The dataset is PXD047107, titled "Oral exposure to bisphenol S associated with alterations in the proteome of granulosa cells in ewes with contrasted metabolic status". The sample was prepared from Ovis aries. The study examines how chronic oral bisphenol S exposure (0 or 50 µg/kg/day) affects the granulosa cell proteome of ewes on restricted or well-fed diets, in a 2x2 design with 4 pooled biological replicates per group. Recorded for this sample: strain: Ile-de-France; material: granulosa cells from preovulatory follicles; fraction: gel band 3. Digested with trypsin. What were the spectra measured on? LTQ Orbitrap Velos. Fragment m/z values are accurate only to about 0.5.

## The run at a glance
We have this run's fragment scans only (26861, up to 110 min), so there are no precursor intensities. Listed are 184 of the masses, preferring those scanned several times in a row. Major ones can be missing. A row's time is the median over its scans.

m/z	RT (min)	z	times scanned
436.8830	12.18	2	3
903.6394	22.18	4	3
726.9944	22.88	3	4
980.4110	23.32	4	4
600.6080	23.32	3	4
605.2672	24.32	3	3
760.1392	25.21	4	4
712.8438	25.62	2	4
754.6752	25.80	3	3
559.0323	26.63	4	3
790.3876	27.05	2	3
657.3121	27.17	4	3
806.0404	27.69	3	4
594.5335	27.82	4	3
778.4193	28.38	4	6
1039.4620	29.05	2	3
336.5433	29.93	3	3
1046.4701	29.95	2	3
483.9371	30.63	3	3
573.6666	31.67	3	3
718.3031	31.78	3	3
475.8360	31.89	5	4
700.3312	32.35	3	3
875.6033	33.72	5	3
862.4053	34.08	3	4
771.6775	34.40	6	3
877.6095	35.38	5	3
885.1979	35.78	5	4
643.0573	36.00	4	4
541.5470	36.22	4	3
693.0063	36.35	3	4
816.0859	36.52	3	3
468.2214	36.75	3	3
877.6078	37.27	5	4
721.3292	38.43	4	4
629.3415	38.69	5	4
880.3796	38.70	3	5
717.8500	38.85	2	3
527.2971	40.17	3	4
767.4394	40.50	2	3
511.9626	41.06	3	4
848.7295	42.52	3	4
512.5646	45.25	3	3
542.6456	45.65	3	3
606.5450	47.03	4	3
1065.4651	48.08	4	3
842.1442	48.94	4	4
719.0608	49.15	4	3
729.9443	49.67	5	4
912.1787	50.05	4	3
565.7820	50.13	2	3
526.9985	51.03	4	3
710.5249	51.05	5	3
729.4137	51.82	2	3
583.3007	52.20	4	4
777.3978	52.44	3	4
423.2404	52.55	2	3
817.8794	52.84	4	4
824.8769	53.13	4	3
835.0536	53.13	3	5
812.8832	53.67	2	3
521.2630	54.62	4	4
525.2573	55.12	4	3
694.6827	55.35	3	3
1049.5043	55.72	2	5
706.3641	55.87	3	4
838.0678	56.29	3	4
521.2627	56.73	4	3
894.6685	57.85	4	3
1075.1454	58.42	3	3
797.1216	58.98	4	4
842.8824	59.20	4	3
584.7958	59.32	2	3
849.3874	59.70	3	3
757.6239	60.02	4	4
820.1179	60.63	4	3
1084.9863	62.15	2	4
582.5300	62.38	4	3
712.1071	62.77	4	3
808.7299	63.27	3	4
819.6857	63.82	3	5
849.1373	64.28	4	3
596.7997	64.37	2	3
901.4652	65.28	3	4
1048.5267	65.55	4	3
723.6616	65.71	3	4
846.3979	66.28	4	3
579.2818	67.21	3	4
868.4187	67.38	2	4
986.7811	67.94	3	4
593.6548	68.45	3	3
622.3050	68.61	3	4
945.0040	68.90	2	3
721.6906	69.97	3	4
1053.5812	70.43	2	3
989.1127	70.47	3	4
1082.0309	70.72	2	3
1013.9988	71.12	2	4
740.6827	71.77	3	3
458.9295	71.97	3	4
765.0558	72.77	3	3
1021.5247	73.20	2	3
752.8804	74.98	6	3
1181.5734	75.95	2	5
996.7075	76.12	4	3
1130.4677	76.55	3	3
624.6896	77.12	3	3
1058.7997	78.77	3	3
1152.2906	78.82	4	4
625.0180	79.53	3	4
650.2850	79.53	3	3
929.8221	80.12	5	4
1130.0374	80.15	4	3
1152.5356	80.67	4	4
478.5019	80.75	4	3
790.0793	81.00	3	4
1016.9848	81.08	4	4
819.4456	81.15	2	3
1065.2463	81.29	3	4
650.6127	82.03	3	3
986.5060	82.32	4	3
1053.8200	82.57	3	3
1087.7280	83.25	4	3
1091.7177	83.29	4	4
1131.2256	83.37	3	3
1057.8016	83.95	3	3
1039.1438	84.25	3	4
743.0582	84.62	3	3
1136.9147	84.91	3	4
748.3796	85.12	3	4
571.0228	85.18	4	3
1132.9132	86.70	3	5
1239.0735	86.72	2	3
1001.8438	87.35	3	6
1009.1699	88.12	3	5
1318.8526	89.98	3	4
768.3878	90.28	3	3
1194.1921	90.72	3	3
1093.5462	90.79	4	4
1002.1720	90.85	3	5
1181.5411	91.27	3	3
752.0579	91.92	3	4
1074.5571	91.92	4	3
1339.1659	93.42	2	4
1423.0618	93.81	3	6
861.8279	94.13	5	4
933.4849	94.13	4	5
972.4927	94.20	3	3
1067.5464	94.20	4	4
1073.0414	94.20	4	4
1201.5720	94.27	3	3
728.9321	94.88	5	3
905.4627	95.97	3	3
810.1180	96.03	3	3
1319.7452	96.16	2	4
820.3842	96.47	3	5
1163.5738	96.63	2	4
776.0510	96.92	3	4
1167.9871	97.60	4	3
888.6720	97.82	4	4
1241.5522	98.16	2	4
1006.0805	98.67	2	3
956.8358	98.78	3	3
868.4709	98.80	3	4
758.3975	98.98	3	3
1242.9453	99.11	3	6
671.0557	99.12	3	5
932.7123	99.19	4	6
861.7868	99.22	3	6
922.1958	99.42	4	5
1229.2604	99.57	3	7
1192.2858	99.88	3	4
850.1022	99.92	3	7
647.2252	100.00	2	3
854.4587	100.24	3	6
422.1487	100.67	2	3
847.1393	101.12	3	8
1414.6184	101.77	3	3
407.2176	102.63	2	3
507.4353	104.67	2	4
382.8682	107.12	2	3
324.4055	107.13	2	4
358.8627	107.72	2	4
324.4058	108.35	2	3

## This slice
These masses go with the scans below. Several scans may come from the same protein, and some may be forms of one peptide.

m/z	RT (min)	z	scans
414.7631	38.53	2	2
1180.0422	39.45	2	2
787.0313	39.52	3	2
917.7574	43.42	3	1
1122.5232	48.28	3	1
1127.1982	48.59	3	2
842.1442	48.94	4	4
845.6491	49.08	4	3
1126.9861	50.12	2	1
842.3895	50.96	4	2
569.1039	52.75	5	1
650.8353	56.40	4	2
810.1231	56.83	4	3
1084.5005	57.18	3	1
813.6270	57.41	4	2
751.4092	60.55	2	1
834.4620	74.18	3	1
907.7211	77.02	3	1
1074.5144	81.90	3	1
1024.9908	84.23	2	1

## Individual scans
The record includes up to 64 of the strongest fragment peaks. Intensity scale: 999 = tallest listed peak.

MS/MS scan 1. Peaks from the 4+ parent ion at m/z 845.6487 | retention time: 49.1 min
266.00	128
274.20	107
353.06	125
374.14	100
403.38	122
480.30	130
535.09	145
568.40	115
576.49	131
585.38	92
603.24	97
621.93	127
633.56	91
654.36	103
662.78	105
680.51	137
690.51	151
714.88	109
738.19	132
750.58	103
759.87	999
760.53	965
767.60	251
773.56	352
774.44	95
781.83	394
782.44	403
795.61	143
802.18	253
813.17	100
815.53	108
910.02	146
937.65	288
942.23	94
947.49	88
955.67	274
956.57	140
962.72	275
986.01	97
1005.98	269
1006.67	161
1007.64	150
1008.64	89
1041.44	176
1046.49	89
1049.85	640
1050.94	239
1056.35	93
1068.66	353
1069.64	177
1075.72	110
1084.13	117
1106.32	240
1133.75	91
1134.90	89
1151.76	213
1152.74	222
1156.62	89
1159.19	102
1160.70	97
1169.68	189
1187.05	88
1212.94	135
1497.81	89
First choice: KSTYSLSSTLTLSSSEYQSHNAYAC(cam)E(me)VSHK
Confidence: 0.35
Next best: anything else 0.65
Protein: Ig-like domain-containing protein (JEQ12_013893, A0A836A6X3), if the peptide is right
Peaks accounted for: b(4) at 480.30, b(10)(2+) at 535.09, b(11)(2+) at 585.38, b(6) at 680.51, b(7) at 767.60, y(6) at 773.56, y(6) 13C at 774.44, b(9)-H2O at 937.65, b(9) at 955.67, b(9) 13C at 956.57, y(16)(2+) at 962.72, y(17)(2+) at 1005.98, y(8) at 1007.64, y(8) 13C at 1008.64, y(18)(2+) at 1049.85, b(10) at 1068.66, b(10) 13C at 1069.64, y(19)(2+) at 1106.32, b(11)-H2O or b(21)(2+) at 1151.76, b(11)-NH3 at 1152.74, y(20)(2+) at 1156.62, b(11) at 1169.68

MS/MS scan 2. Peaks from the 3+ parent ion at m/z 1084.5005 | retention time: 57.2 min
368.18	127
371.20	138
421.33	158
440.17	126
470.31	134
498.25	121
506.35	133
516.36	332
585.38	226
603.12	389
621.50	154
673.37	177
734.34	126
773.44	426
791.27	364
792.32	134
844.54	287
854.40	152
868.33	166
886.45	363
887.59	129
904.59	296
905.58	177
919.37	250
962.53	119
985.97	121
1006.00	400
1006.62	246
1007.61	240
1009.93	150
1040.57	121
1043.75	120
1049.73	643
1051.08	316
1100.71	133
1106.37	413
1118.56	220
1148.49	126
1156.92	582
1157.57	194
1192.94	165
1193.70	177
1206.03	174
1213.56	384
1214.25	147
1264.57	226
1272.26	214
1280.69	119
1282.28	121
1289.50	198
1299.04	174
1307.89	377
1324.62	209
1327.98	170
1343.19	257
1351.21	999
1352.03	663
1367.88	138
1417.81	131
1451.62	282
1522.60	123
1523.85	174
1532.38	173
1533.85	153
First choice: STYSLSSTLTLSSSEYQSHNAYAC(pam)EVSHK
Confidence: 0.70
Next best: anything else 0.30
Protein: Ig-like domain-containing protein (JEQ12_013893, A0A836A6X3), if the peptide is right
Peaks accounted for: y(3) at 371.20, b(4)-H2O at 421.33, y(4) at 470.31, b(6)-H2O or b(12)(2+) at 621.50, y(6) at 773.44, y(7) at 844.54, y(14)(2+) or b(16)(2+) at 854.40, y(15)(2+) at 919.37, y(17)(2+) at 1006.00, y(18)(2+) at 1049.73, y(19)(2+) at 1106.37, y(20)(2+) at 1156.92, y(21)(2+) at 1213.56, y(27)(2+) at 1532.38

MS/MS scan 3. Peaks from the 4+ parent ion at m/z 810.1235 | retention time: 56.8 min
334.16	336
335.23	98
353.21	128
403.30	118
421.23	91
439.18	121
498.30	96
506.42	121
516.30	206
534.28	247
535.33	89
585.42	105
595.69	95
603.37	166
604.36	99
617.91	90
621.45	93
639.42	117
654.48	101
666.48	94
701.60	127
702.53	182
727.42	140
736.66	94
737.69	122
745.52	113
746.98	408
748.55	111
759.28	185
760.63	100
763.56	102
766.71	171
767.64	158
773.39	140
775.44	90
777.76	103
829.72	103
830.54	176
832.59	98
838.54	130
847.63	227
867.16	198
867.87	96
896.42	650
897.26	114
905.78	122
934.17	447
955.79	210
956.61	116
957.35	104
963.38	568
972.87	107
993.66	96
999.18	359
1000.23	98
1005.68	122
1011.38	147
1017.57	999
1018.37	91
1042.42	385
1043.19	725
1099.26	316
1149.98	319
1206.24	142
First choice: STYSLSSTLTLSSSEYQSHNAYAC(cam)EVSHK
Confidence: 0.99
Protein: Ig-like domain-containing protein (JEQ12_013893, A0A836A6X3)
Peaks accounted for: b(3)-H2O at 334.16, y(3)-H2O at 353.21, b(4)-H2O at 421.23, b(4) at 439.18, b(5)-H2O at 534.28, b(5)-H2O 13C at 535.33, b(6) at 639.42, y(6) at 759.28, y(7) at 830.54, y(14)(2+) at 847.63, y(24)(3+) at 896.42, y(25)(3+) at 934.17, y(16)(2+) at 955.79, y(17)(2+) at 999.18, y(27)(3+) at 1017.57, y(18)(2+) at 1042.42, y(19)(2+) at 1099.26, y(20)(2+) at 1149.98, y(21)(2+) at 1206.24

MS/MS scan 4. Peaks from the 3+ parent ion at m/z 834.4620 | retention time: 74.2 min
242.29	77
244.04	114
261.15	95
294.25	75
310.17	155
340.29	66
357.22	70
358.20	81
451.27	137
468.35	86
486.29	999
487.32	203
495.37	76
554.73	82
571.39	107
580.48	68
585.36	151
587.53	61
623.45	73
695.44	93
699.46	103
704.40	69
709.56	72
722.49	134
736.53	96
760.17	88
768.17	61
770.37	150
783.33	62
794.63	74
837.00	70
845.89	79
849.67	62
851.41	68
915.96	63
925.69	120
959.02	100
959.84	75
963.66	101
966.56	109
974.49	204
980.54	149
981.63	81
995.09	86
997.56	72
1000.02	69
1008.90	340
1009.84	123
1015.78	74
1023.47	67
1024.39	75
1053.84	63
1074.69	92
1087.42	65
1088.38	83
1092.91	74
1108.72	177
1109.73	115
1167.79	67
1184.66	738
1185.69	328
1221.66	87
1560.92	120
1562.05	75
First choice: (ac)-ATLKDQLIQNLLKEEHVPQNK
Confidence: 0.99
Protein: Lactate dehydrogenase A (LDHA, A0AC11ENG0)
Peaks accounted for: y(2) at 261.15, b(3)-H2O at 310.17, y(4)-H2O at 468.35, y(4) at 486.29, y(4) 13C at 487.32, b(5) at 571.39, y(5) at 585.36, b(6) at 699.46, y(6)-H2O at 704.40, y(6) at 722.49, b(7)-H2O at 794.63, y(7) at 851.41, b(8) at 925.69, b(16)(2+) at 959.02, y(8) at 980.54, y(8) 13C at 981.63, b(17)(2+) at 1008.90, b(9) at 1053.84, y(9) at 1108.72, y(9) 13C at 1109.73, b(10) at 1167.79, y(10) at 1221.66

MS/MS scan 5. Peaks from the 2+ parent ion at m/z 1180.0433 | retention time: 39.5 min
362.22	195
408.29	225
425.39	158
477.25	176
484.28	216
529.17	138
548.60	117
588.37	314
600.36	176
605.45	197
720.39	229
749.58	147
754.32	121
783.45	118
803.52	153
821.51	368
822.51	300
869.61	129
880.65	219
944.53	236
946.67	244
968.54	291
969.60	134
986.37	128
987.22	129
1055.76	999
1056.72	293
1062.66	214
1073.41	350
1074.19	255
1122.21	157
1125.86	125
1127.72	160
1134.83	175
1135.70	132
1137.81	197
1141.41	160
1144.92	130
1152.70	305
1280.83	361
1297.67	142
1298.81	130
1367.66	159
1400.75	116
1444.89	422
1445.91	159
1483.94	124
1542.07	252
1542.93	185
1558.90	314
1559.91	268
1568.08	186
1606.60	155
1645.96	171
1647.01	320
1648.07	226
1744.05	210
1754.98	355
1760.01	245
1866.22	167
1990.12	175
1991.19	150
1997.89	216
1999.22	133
First choice: VDGVTQNSNFQNSFTDQDSKK
Confidence: 0.99
Protein: Ig-like domain-containing protein (JEQ12_013893, A0A836A6X3)
Peaks accounted for: y(3) at 362.22, y(4) at 477.25, y(5)-NH3 at 588.37, b(6) at 600.36, y(5) at 605.45, y(6) at 720.39, b(8)-H2O at 783.45, y(7)-H2O at 803.52, y(7) at 821.51, y(15)(2+) at 880.65, y(16)(2+) at 944.53, y(8) at 968.54, y(8) 13C at 969.60, y(9) at 1055.76, y(9) 13C at 1056.72, b(10) at 1062.66, y(19)(2+) at 1073.41, y(10)-NH3 at 1152.70, y(11)-NH3 at 1280.83, y(11) at 1297.67, y(11) 13C at 1298.81, y(12) at 1444.89, y(12) 13C at 1445.91, y(13) at 1558.90, y(13) 13C at 1559.91, y(14) at 1645.96, b(16) at 1754.98, y(15) at 1760.01, b(18) at 1997.89

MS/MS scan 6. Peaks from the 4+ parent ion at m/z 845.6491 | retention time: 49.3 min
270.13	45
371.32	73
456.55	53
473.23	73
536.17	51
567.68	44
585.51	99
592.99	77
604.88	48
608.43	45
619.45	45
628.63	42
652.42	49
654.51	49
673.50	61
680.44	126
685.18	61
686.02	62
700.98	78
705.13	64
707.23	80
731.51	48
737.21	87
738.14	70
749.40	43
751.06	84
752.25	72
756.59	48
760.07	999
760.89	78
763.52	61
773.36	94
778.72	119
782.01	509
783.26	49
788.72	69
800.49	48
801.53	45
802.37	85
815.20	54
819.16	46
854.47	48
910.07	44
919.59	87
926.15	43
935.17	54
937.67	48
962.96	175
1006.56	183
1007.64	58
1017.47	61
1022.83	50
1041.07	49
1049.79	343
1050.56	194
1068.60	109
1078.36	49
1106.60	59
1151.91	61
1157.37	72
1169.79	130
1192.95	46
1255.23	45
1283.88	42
First choice: KSTYSLSSTLTLSSSEYQSHNAYAC(pam)EVSHK
Confidence: 0.30
Next best: anything else 0.70
Protein: Ig-like domain-containing protein (JEQ12_013893, A0A836A6X3), if the peptide is right
Peaks accounted for: y(3) at 371.32, b(11)(2+) at 585.51, b(6) at 680.44, b(7)-H2O at 749.40, y(6) at 773.36, y(18)(2+) at 1049.79, b(10) at 1068.60, b(11) at 1169.79

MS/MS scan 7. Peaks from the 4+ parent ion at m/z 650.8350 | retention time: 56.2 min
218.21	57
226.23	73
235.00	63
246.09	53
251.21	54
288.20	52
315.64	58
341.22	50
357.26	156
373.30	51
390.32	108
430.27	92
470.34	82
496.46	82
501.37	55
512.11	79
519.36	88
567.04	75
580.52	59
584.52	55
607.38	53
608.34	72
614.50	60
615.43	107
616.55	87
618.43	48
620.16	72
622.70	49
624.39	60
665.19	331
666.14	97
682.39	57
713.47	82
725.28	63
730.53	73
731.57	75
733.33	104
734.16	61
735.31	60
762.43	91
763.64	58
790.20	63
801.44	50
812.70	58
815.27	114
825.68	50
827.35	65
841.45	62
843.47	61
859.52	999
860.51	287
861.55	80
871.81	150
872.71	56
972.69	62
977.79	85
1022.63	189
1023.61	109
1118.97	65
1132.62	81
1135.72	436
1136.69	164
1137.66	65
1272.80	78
First choice: RPIEFSEYIHPVC(cam)LPDKETAAK
Confidence: 0.99
Protein: Prothrombin (JEQ12_006507, A0A835ZZW7)
Peaks accounted for: y(2) at 218.21, a(2) at 226.23, y(4)-NH3 at 373.30, y(4) at 390.32, b(7)(2+) or y(8)(2+) at 430.27, b(4) at 496.46, y(5)-H2O at 501.37, y(5) at 519.36, y(10)(2+) at 567.04, a(5) at 615.43, y(12)(2+) at 665.19, b(6)-NH3 at 713.47, b(6) at 730.53, y(13)(2+) at 733.33, y(7) at 762.43, y(14)(2+) at 790.20, b(13)(2+) at 815.27, y(8) or b(7) at 859.52, y(15)(2+) or b(14)(2+) at 871.81, y(9) at 972.69, b(16)(2+) at 977.79, b(8) at 1022.63, b(8) 13C at 1023.61, y(10) at 1132.62, b(9) at 1135.72, b(9) 13C at 1136.69, b(10) at 1272.80

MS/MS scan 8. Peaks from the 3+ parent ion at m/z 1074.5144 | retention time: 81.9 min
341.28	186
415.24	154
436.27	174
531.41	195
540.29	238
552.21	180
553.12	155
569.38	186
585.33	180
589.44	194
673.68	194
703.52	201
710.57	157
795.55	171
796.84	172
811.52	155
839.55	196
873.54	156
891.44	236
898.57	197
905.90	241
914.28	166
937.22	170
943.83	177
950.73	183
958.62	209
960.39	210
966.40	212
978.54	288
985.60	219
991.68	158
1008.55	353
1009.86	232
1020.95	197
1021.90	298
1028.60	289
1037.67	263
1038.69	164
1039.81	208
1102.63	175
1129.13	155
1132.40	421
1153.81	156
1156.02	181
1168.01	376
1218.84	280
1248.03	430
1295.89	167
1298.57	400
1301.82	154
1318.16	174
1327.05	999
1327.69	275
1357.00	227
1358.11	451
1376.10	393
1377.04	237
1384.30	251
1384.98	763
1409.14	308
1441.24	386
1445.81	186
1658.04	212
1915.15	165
First choice: LLNLDGTC(cam)ADSYSFVFARDPSGFSPEVQK at M+1
Confidence: 0.90
Protein: Retinol binding protein 4 (RBP4, A0AC11BZV9)
Peaks accounted for: b(3) at 341.28, b(4)-H2O at 436.27, b(5)-NH3 at 552.21, b(5) at 569.38, y(8)-H2O at 873.54, y(8) at 891.44, y(16)(2+) at 905.90, b(9) at 958.62, y(9)-H2O at 960.39, y(9) at 978.54, y(20)(2+) at 1132.40, y(21)(2+) at 1168.01, y(22)(2+) at 1248.03, y(23)(2+) at 1298.57, y(24)(2+) at 1327.05, y(25)(2+) at 1384.30

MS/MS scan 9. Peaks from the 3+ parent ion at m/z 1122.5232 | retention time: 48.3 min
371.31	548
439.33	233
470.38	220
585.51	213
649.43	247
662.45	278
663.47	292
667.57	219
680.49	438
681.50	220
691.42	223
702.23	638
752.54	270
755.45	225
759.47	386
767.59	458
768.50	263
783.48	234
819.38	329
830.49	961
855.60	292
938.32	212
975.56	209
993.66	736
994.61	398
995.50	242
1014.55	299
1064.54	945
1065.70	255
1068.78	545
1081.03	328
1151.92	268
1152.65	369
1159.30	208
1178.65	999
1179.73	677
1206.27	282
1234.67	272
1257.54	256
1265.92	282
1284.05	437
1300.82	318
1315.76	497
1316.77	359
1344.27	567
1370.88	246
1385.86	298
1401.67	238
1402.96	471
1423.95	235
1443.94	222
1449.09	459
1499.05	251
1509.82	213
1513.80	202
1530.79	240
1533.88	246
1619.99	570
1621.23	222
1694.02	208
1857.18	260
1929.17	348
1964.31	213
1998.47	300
Against scan 3, this peptide measures about 128.08 Da heavier. Shared peaks include scan 3's y(6), y(7) and y(21)(2+). Moved by the same mass: that scan's b(6) to 767.59 (b(7) here).
First choice: KSTYSLSSTLTLSSSEYQSHNAYAC(cam)EVSHK
Confidence: 0.99
Protein: Ig-like domain-containing protein (JEQ12_013893, A0A836A6X3)
Peaks accounted for: y(3) at 371.31, y(4) at 470.38, b(11)(2+) at 585.51, b(6)-H2O at 662.45, b(6)-NH3 at 663.47, b(6) at 680.49, b(6) 13C at 681.50, y(12)(2+) at 702.23, y(6) at 759.47, b(7) at 767.59, b(7) 13C at 768.50, y(7) at 830.49, y(8)-H2O at 975.56, y(8) at 993.66, y(8) 13C at 994.61, y(9) at 1064.54, y(9) 13C at 1065.70, b(10) at 1068.78, b(21)(2+) at 1151.92, b(11)-NH3 at 1152.65, y(10) at 1178.65, y(10) 13C at 1179.73, y(21)(2+) at 1206.27, b(12)-NH3 at 1265.92, y(11) at 1315.76, y(11) 13C at 1316.77, y(12) at 1402.96, y(26)(2+) at 1443.94, b(26)(2+) at 1449.09, y(13)-NH3 at 1513.80, y(13) at 1530.79, y(14) at 1694.02, b(18) at 1964.31

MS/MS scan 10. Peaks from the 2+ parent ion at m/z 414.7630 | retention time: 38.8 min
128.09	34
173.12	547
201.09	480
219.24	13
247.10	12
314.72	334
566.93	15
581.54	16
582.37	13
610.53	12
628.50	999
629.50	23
First choice: SLPTALVK
Confidence: 0.60
Next best: anything else 0.40
Protein: Ig-like domain-containing protein (JEQ12_013893, A0A836A6X3), if the peptide is right
Peaks accounted for: a(2) at 173.12, b(2) at 201.09, y(6)(2+) at 314.72, y(6) at 628.50, y(6) 13C at 629.50

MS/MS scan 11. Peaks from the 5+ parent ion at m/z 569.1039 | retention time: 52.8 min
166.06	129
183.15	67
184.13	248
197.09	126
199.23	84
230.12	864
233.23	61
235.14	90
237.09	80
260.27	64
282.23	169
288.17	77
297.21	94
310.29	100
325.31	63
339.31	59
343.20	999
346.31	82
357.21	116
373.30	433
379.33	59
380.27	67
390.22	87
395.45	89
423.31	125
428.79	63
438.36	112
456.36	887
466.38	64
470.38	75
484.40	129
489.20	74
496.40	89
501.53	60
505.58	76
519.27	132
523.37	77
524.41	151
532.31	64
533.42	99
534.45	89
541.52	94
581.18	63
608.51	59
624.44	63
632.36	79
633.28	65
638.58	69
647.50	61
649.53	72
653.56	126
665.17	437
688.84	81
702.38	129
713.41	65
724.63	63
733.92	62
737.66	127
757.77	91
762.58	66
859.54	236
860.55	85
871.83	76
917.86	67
Relative to scan 7, the neutral mass is about 241.17 Da heavier. Recurring here: that scan's y(4), y(5), y(7) and y(12)(2+). Shifted by that mass: that scan's b(4) to 737.66 (b(6) here).
First choice: LKRPIEFSEYIHPVC(cam)LPDKETAAK
Confidence: 0.99
Protein: Prothrombin (JEQ12_006507, A0A835ZZW7)
Peaks accounted for: y(5)(2+) at 260.27, y(4)-NH3 at 373.30, b(3)-H2O at 380.27, y(4) at 390.22, y(5) at 519.27, b(5) at 608.51, b(10)(2+) at 632.36, y(6) at 647.50, y(17)(3+) at 653.56, y(12)(2+) at 665.17, b(6) at 737.66, b(12)(2+) at 757.77, y(7) at 762.58, y(8) at 859.54, y(8) 13C at 860.55

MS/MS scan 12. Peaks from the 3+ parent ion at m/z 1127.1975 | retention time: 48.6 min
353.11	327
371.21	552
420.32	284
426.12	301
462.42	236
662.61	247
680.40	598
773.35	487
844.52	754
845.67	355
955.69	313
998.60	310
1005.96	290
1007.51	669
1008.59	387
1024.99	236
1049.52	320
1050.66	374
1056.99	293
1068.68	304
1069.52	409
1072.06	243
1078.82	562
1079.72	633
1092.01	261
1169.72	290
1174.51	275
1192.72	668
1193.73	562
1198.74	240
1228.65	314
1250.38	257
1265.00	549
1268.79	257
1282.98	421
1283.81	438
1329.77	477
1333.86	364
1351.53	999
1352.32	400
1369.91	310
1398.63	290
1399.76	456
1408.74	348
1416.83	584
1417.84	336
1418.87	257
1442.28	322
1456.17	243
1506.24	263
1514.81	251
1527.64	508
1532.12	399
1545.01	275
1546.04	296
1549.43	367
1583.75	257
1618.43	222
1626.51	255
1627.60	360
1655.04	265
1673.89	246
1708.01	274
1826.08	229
Against scan 9, the neutral mass is about 14.02 Da heavier. Shared peaks include that scan's b(6), b(10) and y(3). Shifted by that mass: that scan's y(6) to 773.35, y(7) to 844.52, y(8) to 1007.51, y(10) to 1192.72, y(11) to 1329.77.
First choice: KSTYSLSSTLTLSSSEYQSHNAYAC(cam)E(me)VSHK
Confidence: 0.85
Next best: anything else 0.15
Protein: Ig-like domain-containing protein (JEQ12_013893, A0A836A6X3)
Peaks accounted for: y(3) at 371.21, b(4)-H2O at 462.42, b(6)-H2O at 662.61, b(6) at 680.40, y(6) at 773.35, y(7) at 844.52, y(7) 13C at 845.67, b(9) at 955.69, y(17)(2+) at 1005.96, y(8) at 1007.51, y(8) 13C at 1008.59, y(18)(2+) at 1049.52, b(10)-H2O at 1050.66, b(10) at 1068.68, y(9) or b(29)(3+) at 1078.82, b(11) at 1169.72, y(10)-H2O at 1174.51, y(10) at 1192.72, y(10) 13C at 1193.73, b(23)(2+) at 1268.79, b(12) at 1282.98, y(11) at 1329.77, b(13) at 1369.91, y(12) at 1416.83, y(12) 13C at 1417.84, y(27)(2+) at 1532.12, y(13) at 1545.01, y(13) 13C at 1546.04, y(29)(2+) at 1626.51, b(16)-H2O at 1655.04, y(14) at 1708.01

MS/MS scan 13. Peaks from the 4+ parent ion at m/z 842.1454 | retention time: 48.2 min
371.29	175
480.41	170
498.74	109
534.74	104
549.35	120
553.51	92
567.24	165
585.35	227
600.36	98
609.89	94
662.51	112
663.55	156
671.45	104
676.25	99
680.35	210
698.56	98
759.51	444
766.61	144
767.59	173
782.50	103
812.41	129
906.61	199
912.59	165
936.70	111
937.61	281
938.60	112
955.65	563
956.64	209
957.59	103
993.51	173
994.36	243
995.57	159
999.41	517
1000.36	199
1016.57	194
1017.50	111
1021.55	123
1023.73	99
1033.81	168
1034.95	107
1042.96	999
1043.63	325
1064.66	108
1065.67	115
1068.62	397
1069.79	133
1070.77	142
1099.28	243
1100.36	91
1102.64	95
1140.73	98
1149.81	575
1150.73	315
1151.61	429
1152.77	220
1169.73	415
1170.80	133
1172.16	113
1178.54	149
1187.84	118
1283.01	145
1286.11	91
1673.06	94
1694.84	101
Same neutral mass as scan 9, in a different charge state and at about the same time. Shared peaks include that scan's b(10), b(11)(2+), b(21)(2+), y(3), y(6), y(8), y(9) and y(10).
First choice: KSTYSLSSTLTLSSSEYQSHNAYAC(cam)EVSHK
Confidence: 0.99
Protein: Ig-like domain-containing protein (JEQ12_013893, A0A836A6X3)
Peaks accounted for: y(3) at 371.29, b(4) at 480.41, b(5)-H2O at 549.35, b(5) at 567.24, b(11)(2+) at 585.35, b(6)-H2O at 662.51, b(6) at 680.35, y(6) at 759.51, b(7) at 767.59, y(7)-H2O at 812.41, b(9)-H2O at 937.61, b(9) or y(16)(2+) at 955.65, y(8) at 993.51, y(17)(2+) or b(27)(3+) at 999.41, y(9) at 1064.66, b(10) at 1068.62, b(10) 13C at 1069.79, y(19)(2+) at 1099.28, y(20)-H2O(2+) at 1140.73, y(20)(2+) at 1149.81, b(21)(2+) at 1151.61, b(11) at 1169.73, b(11) 13C at 1170.80, y(10) at 1178.54, b(16) at 1673.06

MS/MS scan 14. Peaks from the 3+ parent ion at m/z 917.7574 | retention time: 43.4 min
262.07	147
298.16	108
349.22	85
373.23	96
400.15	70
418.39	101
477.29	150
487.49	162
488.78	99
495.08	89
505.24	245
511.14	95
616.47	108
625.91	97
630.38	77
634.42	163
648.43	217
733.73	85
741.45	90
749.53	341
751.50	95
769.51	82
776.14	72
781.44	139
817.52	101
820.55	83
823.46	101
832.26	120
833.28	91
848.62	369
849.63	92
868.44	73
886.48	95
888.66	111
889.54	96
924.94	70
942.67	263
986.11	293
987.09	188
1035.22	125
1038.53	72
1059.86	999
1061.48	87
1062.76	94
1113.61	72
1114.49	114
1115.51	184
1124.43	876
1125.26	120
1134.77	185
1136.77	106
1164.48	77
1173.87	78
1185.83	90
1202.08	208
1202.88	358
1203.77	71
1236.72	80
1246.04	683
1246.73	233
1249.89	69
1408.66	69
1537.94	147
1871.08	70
First choice: SC(pam)SGVEFSTSGSSNTDTGKVTGTLETK
Confidence: 0.75
Next best: anything else 0.25
Protein: Non-selective voltage-gated ion channel VDAC2 (JEQ12_012997, A0A835ZJ90), if the peptide is right
Peaks accounted for: b(2) at 262.07, b(3) at 349.22, a(5) at 477.29, b(5) at 505.24, y(6)-H2O at 630.38, b(6) at 634.42, y(6) at 648.43, y(7) at 749.53, b(7) at 781.44, y(8) at 848.62, y(8) 13C at 849.63, b(8) at 868.44, b(18)(2+) at 888.66, y(19)(2+) at 942.67, y(20)(2+) at 986.11, b(10)-H2O at 1038.53, y(21)(2+) at 1059.86, b(11) at 1113.61, y(22)(2+) at 1124.43, y(11) at 1134.77, y(23)(2+) at 1173.87, y(24)(2+) at 1202.08, y(25)-H2O(2+) at 1236.72, y(25)(2+) at 1246.04, y(12) at 1249.89

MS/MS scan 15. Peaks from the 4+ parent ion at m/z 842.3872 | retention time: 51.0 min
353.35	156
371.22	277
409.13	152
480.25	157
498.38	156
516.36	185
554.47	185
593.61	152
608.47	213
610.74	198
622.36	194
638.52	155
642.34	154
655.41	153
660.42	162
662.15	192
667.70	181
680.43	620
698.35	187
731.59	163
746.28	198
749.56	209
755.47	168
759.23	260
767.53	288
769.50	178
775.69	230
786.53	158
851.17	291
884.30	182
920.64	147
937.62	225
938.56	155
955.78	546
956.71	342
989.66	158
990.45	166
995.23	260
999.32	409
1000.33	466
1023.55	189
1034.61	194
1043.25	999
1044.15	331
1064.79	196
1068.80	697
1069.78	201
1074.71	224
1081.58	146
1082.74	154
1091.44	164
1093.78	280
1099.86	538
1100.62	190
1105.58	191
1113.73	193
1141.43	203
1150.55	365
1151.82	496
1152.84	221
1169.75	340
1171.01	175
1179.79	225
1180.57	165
Relative to scan 13, the neutral mass is about 0.97 Da heavier. The peaks in common include that scan's b(4), b(6), b(7), b(10), b(11), y(3) and y(9).
First choice: KSTYSLSSTLTLSSSEYQSHN(deam)AYAC(cam)EVSHK
Confidence: 0.70
Next best: KSTYSLSSTLTLSSSEYQ(deam)SHNAYAC(cam)EVSHK 0.10; anything else 0.20
Protein: Ig-like domain-containing protein (JEQ12_013893, A0A836A6X3), if the peptide is right
Fragments explained for the first candidate: y(3)-H2O at 353.35, y(3) at 371.22, b(4) at 480.25, b(6) at 680.43, b(7)-H2O at 749.56, b(7) at 767.53, b(9)-H2O at 937.62, b(9)-H2O 13C at 938.56, b(9) or y(16)(2+) at 955.78, y(17)(2+) at 999.32, y(18)(2+) at 1043.25, y(9) at 1064.79, b(10) at 1068.80, b(10) 13C at 1069.78, y(19)(2+) at 1099.86, b(11)-H2O or b(21)(2+) at 1151.82, b(11) at 1169.75, y(10) at 1179.79

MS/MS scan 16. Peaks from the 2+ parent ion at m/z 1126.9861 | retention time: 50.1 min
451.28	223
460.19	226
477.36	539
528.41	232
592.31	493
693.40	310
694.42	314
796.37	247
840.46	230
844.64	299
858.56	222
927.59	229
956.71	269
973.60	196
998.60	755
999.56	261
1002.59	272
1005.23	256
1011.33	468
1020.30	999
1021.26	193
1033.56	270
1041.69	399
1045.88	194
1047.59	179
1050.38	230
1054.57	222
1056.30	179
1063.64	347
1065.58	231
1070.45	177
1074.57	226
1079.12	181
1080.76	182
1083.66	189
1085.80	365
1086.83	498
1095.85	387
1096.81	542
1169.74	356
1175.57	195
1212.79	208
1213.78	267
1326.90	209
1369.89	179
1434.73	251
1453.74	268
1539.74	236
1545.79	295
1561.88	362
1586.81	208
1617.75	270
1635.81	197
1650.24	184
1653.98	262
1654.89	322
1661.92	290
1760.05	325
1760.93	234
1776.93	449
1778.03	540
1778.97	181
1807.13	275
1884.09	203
First choice: no reliable match

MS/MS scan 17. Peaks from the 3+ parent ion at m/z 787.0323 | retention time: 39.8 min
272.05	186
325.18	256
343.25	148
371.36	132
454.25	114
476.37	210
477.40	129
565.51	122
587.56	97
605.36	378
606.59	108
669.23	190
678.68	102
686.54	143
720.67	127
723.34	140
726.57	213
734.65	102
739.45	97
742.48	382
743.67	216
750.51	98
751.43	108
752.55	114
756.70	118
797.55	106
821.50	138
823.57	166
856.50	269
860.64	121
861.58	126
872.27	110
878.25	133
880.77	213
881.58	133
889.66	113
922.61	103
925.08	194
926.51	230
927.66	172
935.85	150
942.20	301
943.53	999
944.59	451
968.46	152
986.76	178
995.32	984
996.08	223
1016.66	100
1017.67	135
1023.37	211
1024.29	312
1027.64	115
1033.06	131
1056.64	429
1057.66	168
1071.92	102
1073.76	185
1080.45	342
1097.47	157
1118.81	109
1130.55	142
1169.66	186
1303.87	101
Same neutral mass as scan 5, in a different charge state and at about the same time. The peaks in common include scan 5's y(5), y(7), y(8) and y(15)(2+).
First choice: VDGVTQNSNFQNSFTDQDSKK
Confidence: 0.99
Protein: Ig-like domain-containing protein (JEQ12_013893, A0A836A6X3)
Peaks accounted for: b(3) at 272.05, a(4) at 343.25, b(4) at 371.36, b(5)-H2O at 454.25, y(5) at 605.36, y(12)(2+) at 723.34, y(7) at 821.50, y(14)(2+) at 823.57, b(16)(2+) at 878.25, y(15)(2+) at 880.77, b(17)(2+) at 942.20, y(8) at 968.46, y(17)(2+) at 995.32, y(20)(2+) at 1130.55, y(10) at 1169.66

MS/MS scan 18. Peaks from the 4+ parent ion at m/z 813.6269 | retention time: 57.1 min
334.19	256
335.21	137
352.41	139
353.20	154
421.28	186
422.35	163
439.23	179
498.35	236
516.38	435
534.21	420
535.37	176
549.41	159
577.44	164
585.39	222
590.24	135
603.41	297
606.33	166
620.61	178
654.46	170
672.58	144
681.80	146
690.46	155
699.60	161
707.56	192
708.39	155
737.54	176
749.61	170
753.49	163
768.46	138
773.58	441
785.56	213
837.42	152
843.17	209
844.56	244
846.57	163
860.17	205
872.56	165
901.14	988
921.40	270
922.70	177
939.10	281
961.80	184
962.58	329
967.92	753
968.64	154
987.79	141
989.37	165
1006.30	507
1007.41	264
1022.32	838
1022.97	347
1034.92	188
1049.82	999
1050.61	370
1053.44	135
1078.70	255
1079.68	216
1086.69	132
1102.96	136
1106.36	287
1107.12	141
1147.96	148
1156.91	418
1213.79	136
Against scan 3, the neutral mass is about 14.01 Da heavier. Shared peaks include that scan's b(4). Moved by the same mass, divided by the ion's charge: scan 3's y(6) to 773.58, y(7) to 844.56, y(17)(2+) to 1006.30, y(18)(2+) to 1049.82, y(19)(2+) to 1106.36.
First choice: STYSLSSTLTLSSSEYQSHNAYAC(cam)E(me)VSHK
Confidence: 0.80
Next best: anything else 0.20
Protein: Ig-like domain-containing protein (JEQ12_013893, A0A836A6X3), if the peptide is right
Peaks accounted for: b(3)-H2O at 334.19, b(3) at 352.41, b(4)-H2O at 421.28, b(4) at 439.23, y(6) at 773.58, y(22)(3+) at 843.17, y(7) at 844.56, y(24)(3+) at 901.14, y(26)(3+) at 967.92, y(17)(2+) at 1006.30, y(18)(2+) at 1049.82, y(9) at 1078.70, y(9) 13C at 1079.68, y(19)(2+) at 1106.36, y(20)(2+) at 1156.91

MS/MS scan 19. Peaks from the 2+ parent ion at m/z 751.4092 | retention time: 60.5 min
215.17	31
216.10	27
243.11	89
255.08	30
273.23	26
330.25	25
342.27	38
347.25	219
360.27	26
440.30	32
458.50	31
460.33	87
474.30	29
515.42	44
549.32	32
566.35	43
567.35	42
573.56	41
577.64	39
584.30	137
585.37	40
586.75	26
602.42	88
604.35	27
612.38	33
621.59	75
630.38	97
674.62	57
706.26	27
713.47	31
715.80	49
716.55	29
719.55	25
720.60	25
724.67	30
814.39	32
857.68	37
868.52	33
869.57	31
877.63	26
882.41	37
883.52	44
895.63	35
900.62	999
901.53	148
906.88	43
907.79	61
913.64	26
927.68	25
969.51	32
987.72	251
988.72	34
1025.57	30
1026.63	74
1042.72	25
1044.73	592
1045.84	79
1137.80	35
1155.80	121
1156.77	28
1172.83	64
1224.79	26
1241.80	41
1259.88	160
First choice: LESQGSPETLISLK
Confidence: 0.99
Protein: 3-hydroxyacyl-CoA dehydratase 3 (HACD3, A0AC11DRM7)
Peaks accounted for: b(2) at 243.11, b(3) at 330.25, y(3) at 347.25, b(4)-H2O at 440.30, b(4) at 458.50, y(4) at 460.33, b(5) at 515.42, y(5) at 573.56, b(6)-H2O at 584.30, b(6) at 602.42, y(12)(2+) at 630.38, y(6) at 674.62, y(8) at 900.62, y(8) 13C at 901.53, y(9) at 987.72, y(9) 13C at 988.72, b(10)-NH3 at 1025.57, y(10)-H2O at 1026.63, b(10) at 1042.72, y(10) at 1044.73, y(10) 13C at 1045.84, b(11)-H2O at 1137.80, b(11) or y(11)-NH3 at 1155.80, y(11) at 1172.83, b(12)-H2O at 1224.79, y(12)-H2O at 1241.80, y(12) at 1259.88

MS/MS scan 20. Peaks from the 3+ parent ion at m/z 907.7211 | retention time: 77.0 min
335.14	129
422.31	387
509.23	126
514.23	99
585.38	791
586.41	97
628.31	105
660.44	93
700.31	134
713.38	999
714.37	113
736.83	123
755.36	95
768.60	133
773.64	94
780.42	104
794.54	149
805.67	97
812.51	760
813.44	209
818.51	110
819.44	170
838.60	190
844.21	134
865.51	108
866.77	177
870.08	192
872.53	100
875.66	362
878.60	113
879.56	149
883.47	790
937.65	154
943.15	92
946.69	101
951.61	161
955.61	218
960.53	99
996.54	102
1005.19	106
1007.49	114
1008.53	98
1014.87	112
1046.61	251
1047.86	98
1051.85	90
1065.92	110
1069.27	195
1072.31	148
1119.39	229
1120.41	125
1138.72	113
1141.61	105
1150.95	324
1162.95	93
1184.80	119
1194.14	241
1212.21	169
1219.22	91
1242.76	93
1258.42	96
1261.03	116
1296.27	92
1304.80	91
First choice: GNDDHWIIDTDYETYAVQYSC(cam)R
Confidence: 0.90
Protein: Retinol binding protein 4 (RBP4, A0AC11BZV9)
Peaks accounted for: y(2) at 335.14, y(3) at 422.31, y(4) at 585.38, y(4) 13C at 586.41, y(5) at 713.38, y(5) 13C at 714.37, y(6) at 812.51, y(6) 13C at 813.44, b(14)(2+) or b(7) at 838.60, y(7)-H2O at 865.51, y(7) at 883.47, b(16)-H2O(2+) at 946.69, b(8) at 951.61, b(16)(2+) at 955.61, b(17)(2+) at 1005.19, y(8) at 1046.61, b(18)(2+) at 1069.27, b(19)-H2O(2+) at 1141.61, b(19)(2+) at 1150.95, b(20)(2+) at 1194.14

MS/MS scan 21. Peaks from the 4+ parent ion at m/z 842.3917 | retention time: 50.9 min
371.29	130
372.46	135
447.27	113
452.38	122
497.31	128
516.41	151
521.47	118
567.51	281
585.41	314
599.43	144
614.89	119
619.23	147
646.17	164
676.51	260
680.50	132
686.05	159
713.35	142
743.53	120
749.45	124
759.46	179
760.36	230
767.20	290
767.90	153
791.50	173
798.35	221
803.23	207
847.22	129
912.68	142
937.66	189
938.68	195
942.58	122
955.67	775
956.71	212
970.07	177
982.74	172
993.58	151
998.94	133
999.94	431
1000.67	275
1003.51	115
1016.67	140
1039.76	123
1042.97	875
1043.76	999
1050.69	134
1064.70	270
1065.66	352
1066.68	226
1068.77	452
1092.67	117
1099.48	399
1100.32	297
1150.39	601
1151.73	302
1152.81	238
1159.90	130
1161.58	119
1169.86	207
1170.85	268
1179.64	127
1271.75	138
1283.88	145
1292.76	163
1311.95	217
Compared with scan 13, the neutral mass is about 0.99 Da heavier. The peaks in common include that scan's b(10), b(11), b(11)(2+), y(3), y(6), y(8), y(9) and y(19)(2+).
First choice: KSTYSLSSTLTLSSSEYQSHN(deam)AYAC(cam)EVSHK
Confidence: 0.70
Next best: KSTYSLSSTLTLSSSEYQ(deam)SHNAYAC(cam)EVSHK 0.05; anything else 0.25
Protein: Ig-like domain-containing protein (JEQ12_013893, A0A836A6X3), if the peptide is right
Fragments explained for the first candidate: y(3) at 371.29, b(5) at 567.51, b(11)(2+) at 585.41, y(5) at 599.43, b(6) at 680.50, y(6) at 759.46, y(15)(2+) at 912.68, b(9)-H2O at 937.66, b(9)-NH3 at 938.68, b(9) at 955.67, b(9) 13C at 956.71, b(18)(2+) at 982.74, y(8) at 993.58, y(18)(2+) at 1042.97, b(10)-H2O at 1050.69, y(9) at 1064.70, b(10) at 1068.77, y(19)(2+) at 1099.48, y(20)(2+) at 1150.39, b(11)-H2O at 1151.73, b(11)-H2O 13C at 1152.81, b(11) at 1169.86, y(10) at 1179.64

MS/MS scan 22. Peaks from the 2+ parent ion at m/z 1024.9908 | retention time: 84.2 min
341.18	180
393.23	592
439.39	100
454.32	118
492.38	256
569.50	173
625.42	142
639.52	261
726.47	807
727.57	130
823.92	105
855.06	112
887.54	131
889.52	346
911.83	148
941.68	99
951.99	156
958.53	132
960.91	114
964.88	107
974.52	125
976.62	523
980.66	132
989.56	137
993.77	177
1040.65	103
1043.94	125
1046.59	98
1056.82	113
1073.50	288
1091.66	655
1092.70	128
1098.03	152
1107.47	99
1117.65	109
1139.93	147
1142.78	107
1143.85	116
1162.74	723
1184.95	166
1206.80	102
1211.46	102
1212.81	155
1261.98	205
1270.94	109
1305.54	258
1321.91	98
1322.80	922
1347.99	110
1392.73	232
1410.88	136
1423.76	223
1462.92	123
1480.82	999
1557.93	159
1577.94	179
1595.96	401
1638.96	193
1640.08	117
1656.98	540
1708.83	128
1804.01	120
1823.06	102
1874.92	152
First choice: LLNLDGTC(cam)ADSYSFVFAR
Confidence: 0.99
Protein: Retinol binding protein 4 (RBP4, A0AC11BZV9)
Peaks accounted for: b(3) at 341.18, y(3) at 393.23, b(4) at 454.32, y(4) at 492.38, b(5) at 569.50, y(5) at 639.52, y(6) at 726.47, y(15)(2+) at 855.06, b(8) at 887.54, y(7) at 889.52, b(9)-NH3 at 941.68, b(9) at 958.53, y(8) at 976.62, b(10) at 1073.50, y(9) at 1091.66, y(9) 13C at 1092.70, b(11)-H2O at 1142.78, y(10) at 1162.74, y(11) at 1322.80, b(13)-H2O at 1392.73, b(13) at 1410.88, y(12) at 1423.76, y(13) at 1480.82, b(14) at 1557.93, y(14) at 1595.96, b(15)-H2O at 1638.96, b(15)-H2O 13C at 1640.08, b(15) at 1656.98, y(15) at 1708.83, b(16) at 1804.01, y(16) at 1823.06, b(17) at 1874.92

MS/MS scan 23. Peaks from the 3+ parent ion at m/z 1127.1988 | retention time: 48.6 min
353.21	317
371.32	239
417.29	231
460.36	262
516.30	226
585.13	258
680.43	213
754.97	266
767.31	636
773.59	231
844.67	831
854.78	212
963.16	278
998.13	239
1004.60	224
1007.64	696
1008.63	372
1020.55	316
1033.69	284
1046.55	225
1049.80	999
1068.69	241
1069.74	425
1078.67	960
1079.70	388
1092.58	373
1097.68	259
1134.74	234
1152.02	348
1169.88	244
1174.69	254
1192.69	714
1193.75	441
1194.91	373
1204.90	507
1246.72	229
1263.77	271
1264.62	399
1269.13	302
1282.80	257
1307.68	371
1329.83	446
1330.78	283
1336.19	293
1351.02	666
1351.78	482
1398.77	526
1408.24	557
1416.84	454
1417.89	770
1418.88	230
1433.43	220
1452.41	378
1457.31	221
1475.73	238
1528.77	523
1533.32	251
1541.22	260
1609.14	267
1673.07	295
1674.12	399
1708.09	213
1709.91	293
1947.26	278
Same precursor as scan 12 and at about the same time. The peaks in common include that scan's y(6), y(7), y(8), y(10), y(11), y(12), y(14) and y(18)(2+).
First choice: KSTYSLSSTLTLSSSEYQSHNAYAC(cam)E(me)VSHK
Confidence: 0.85
Next best: anything else 0.15
Protein: Ig-like domain-containing protein (JEQ12_013893, A0A836A6X3)
Peaks accounted for: y(3) at 371.32, b(6) at 680.43, b(7) at 767.31, y(6) at 773.59, y(7) at 844.67, y(14)(2+) or b(8) at 854.78, y(8) at 1007.64, y(8) 13C at 1008.63, y(18)(2+) at 1049.80, b(10) at 1068.69, y(9) at 1078.67, y(9) 13C at 1079.70, b(21)(2+) at 1152.02, b(11) at 1169.88, y(10)-H2O at 1174.69, y(10) at 1192.69, y(10) 13C at 1193.75, y(22)(2+) at 1263.77, b(12) at 1282.80, y(11) at 1329.83, y(11) 13C at 1330.78, y(24)(2+) at 1351.02, y(12) at 1416.84, b(16) at 1673.07, y(14) at 1708.09

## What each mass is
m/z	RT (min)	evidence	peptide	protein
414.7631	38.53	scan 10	SLPTALVK (uncertain)	Ig-like domain-containing protein (A0A836A6X3), if the peptide is right
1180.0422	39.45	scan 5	VDGVTQNSNFQNSFTDQDSKK	Ig-like domain-containing protein (A0A836A6X3)
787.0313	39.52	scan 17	VDGVTQNSNFQNSFTDQDSKK	Ig-like domain-containing protein (A0A836A6X3)
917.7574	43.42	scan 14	SC(pam)SGVEFSTSGSSNTDTGKVTGTLETK (uncertain)	Non-selective voltage-gated ion channel VDAC2 (A0A835ZJ90), if the peptide is right
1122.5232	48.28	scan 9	KSTYSLSSTLTLSSSEYQSHNAYAC(cam)EVSHK	Ig-like domain-containing protein (A0A836A6X3)
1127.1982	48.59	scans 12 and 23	KSTYSLSSTLTLSSSEYQSHNAYAC(cam)E(me)VSHK	Ig-like domain-containing protein (A0A836A6X3)
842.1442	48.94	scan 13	KSTYSLSSTLTLSSSEYQSHNAYAC(cam)EVSHK	Ig-like domain-containing protein (A0A836A6X3)
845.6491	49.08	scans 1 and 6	KSTYSLSSTLTLSSSEYQSHNAYAC(cam)E(me)VSHK (only a guess)	Ig-like domain-containing protein (A0A836A6X3), if the peptide is right
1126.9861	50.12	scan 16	unknown	-
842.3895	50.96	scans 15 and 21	KSTYSLSSTLTLSSSEYQSHN(deam)AYAC(cam)EVSHK (uncertain)	Ig-like domain-containing protein (A0A836A6X3), if the peptide is right
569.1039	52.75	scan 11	LKRPIEFSEYIHPVC(cam)LPDKETAAK	Prothrombin (A0A835ZZW7)
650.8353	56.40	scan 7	RPIEFSEYIHPVC(cam)LPDKETAAK	Prothrombin (A0A835ZZW7)
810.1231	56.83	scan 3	STYSLSSTLTLSSSEYQSHNAYAC(cam)EVSHK	Ig-like domain-containing protein (A0A836A6X3)
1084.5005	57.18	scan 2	STYSLSSTLTLSSSEYQSHNAYAC(pam)EVSHK (uncertain)	Ig-like domain-containing protein (A0A836A6X3), if the peptide is right
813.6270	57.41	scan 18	STYSLSSTLTLSSSEYQSHNAYAC(cam)E(me)VSHK (uncertain)	Ig-like domain-containing protein (A0A836A6X3), if the peptide is right
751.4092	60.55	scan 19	LESQGSPETLISLK	HACD3
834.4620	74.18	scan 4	(ac)-ATLKDQLIQNLLKEEHVPQNK	LDHA
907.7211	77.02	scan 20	GNDDHWIIDTDYETYAVQYSC(cam)R	RBP4
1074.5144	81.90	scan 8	LLNLDGTC(cam)ADSYSFVFARDPSGFSPEVQK at M+1	RBP4
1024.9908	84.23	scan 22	LLNLDGTC(cam)ADSYSFVFAR	RBP4

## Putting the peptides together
- Scans 3, 5, 9, 12, 13, 17 and 23: 3 peptides of Ig-like domain-containing protein (JEQ12_013893, A0A836A6X3). These scans cover residues 49-98 of its 113 residues. Scans 1, 2, 6, 10, 15, 18 and 21 may belong here too.
- Scans 7 and 11: 2 peptides of Prothrombin (JEQ12_006507, A0A835ZZW7). These scans cover residues 469-492 of its 623 residues.
- Scans 8, 20 and 22: 3 peptides of Retinol binding protein 4 (RBP4, A0AC11BZV9). These scans cover residues 118-168 of its 201 residues.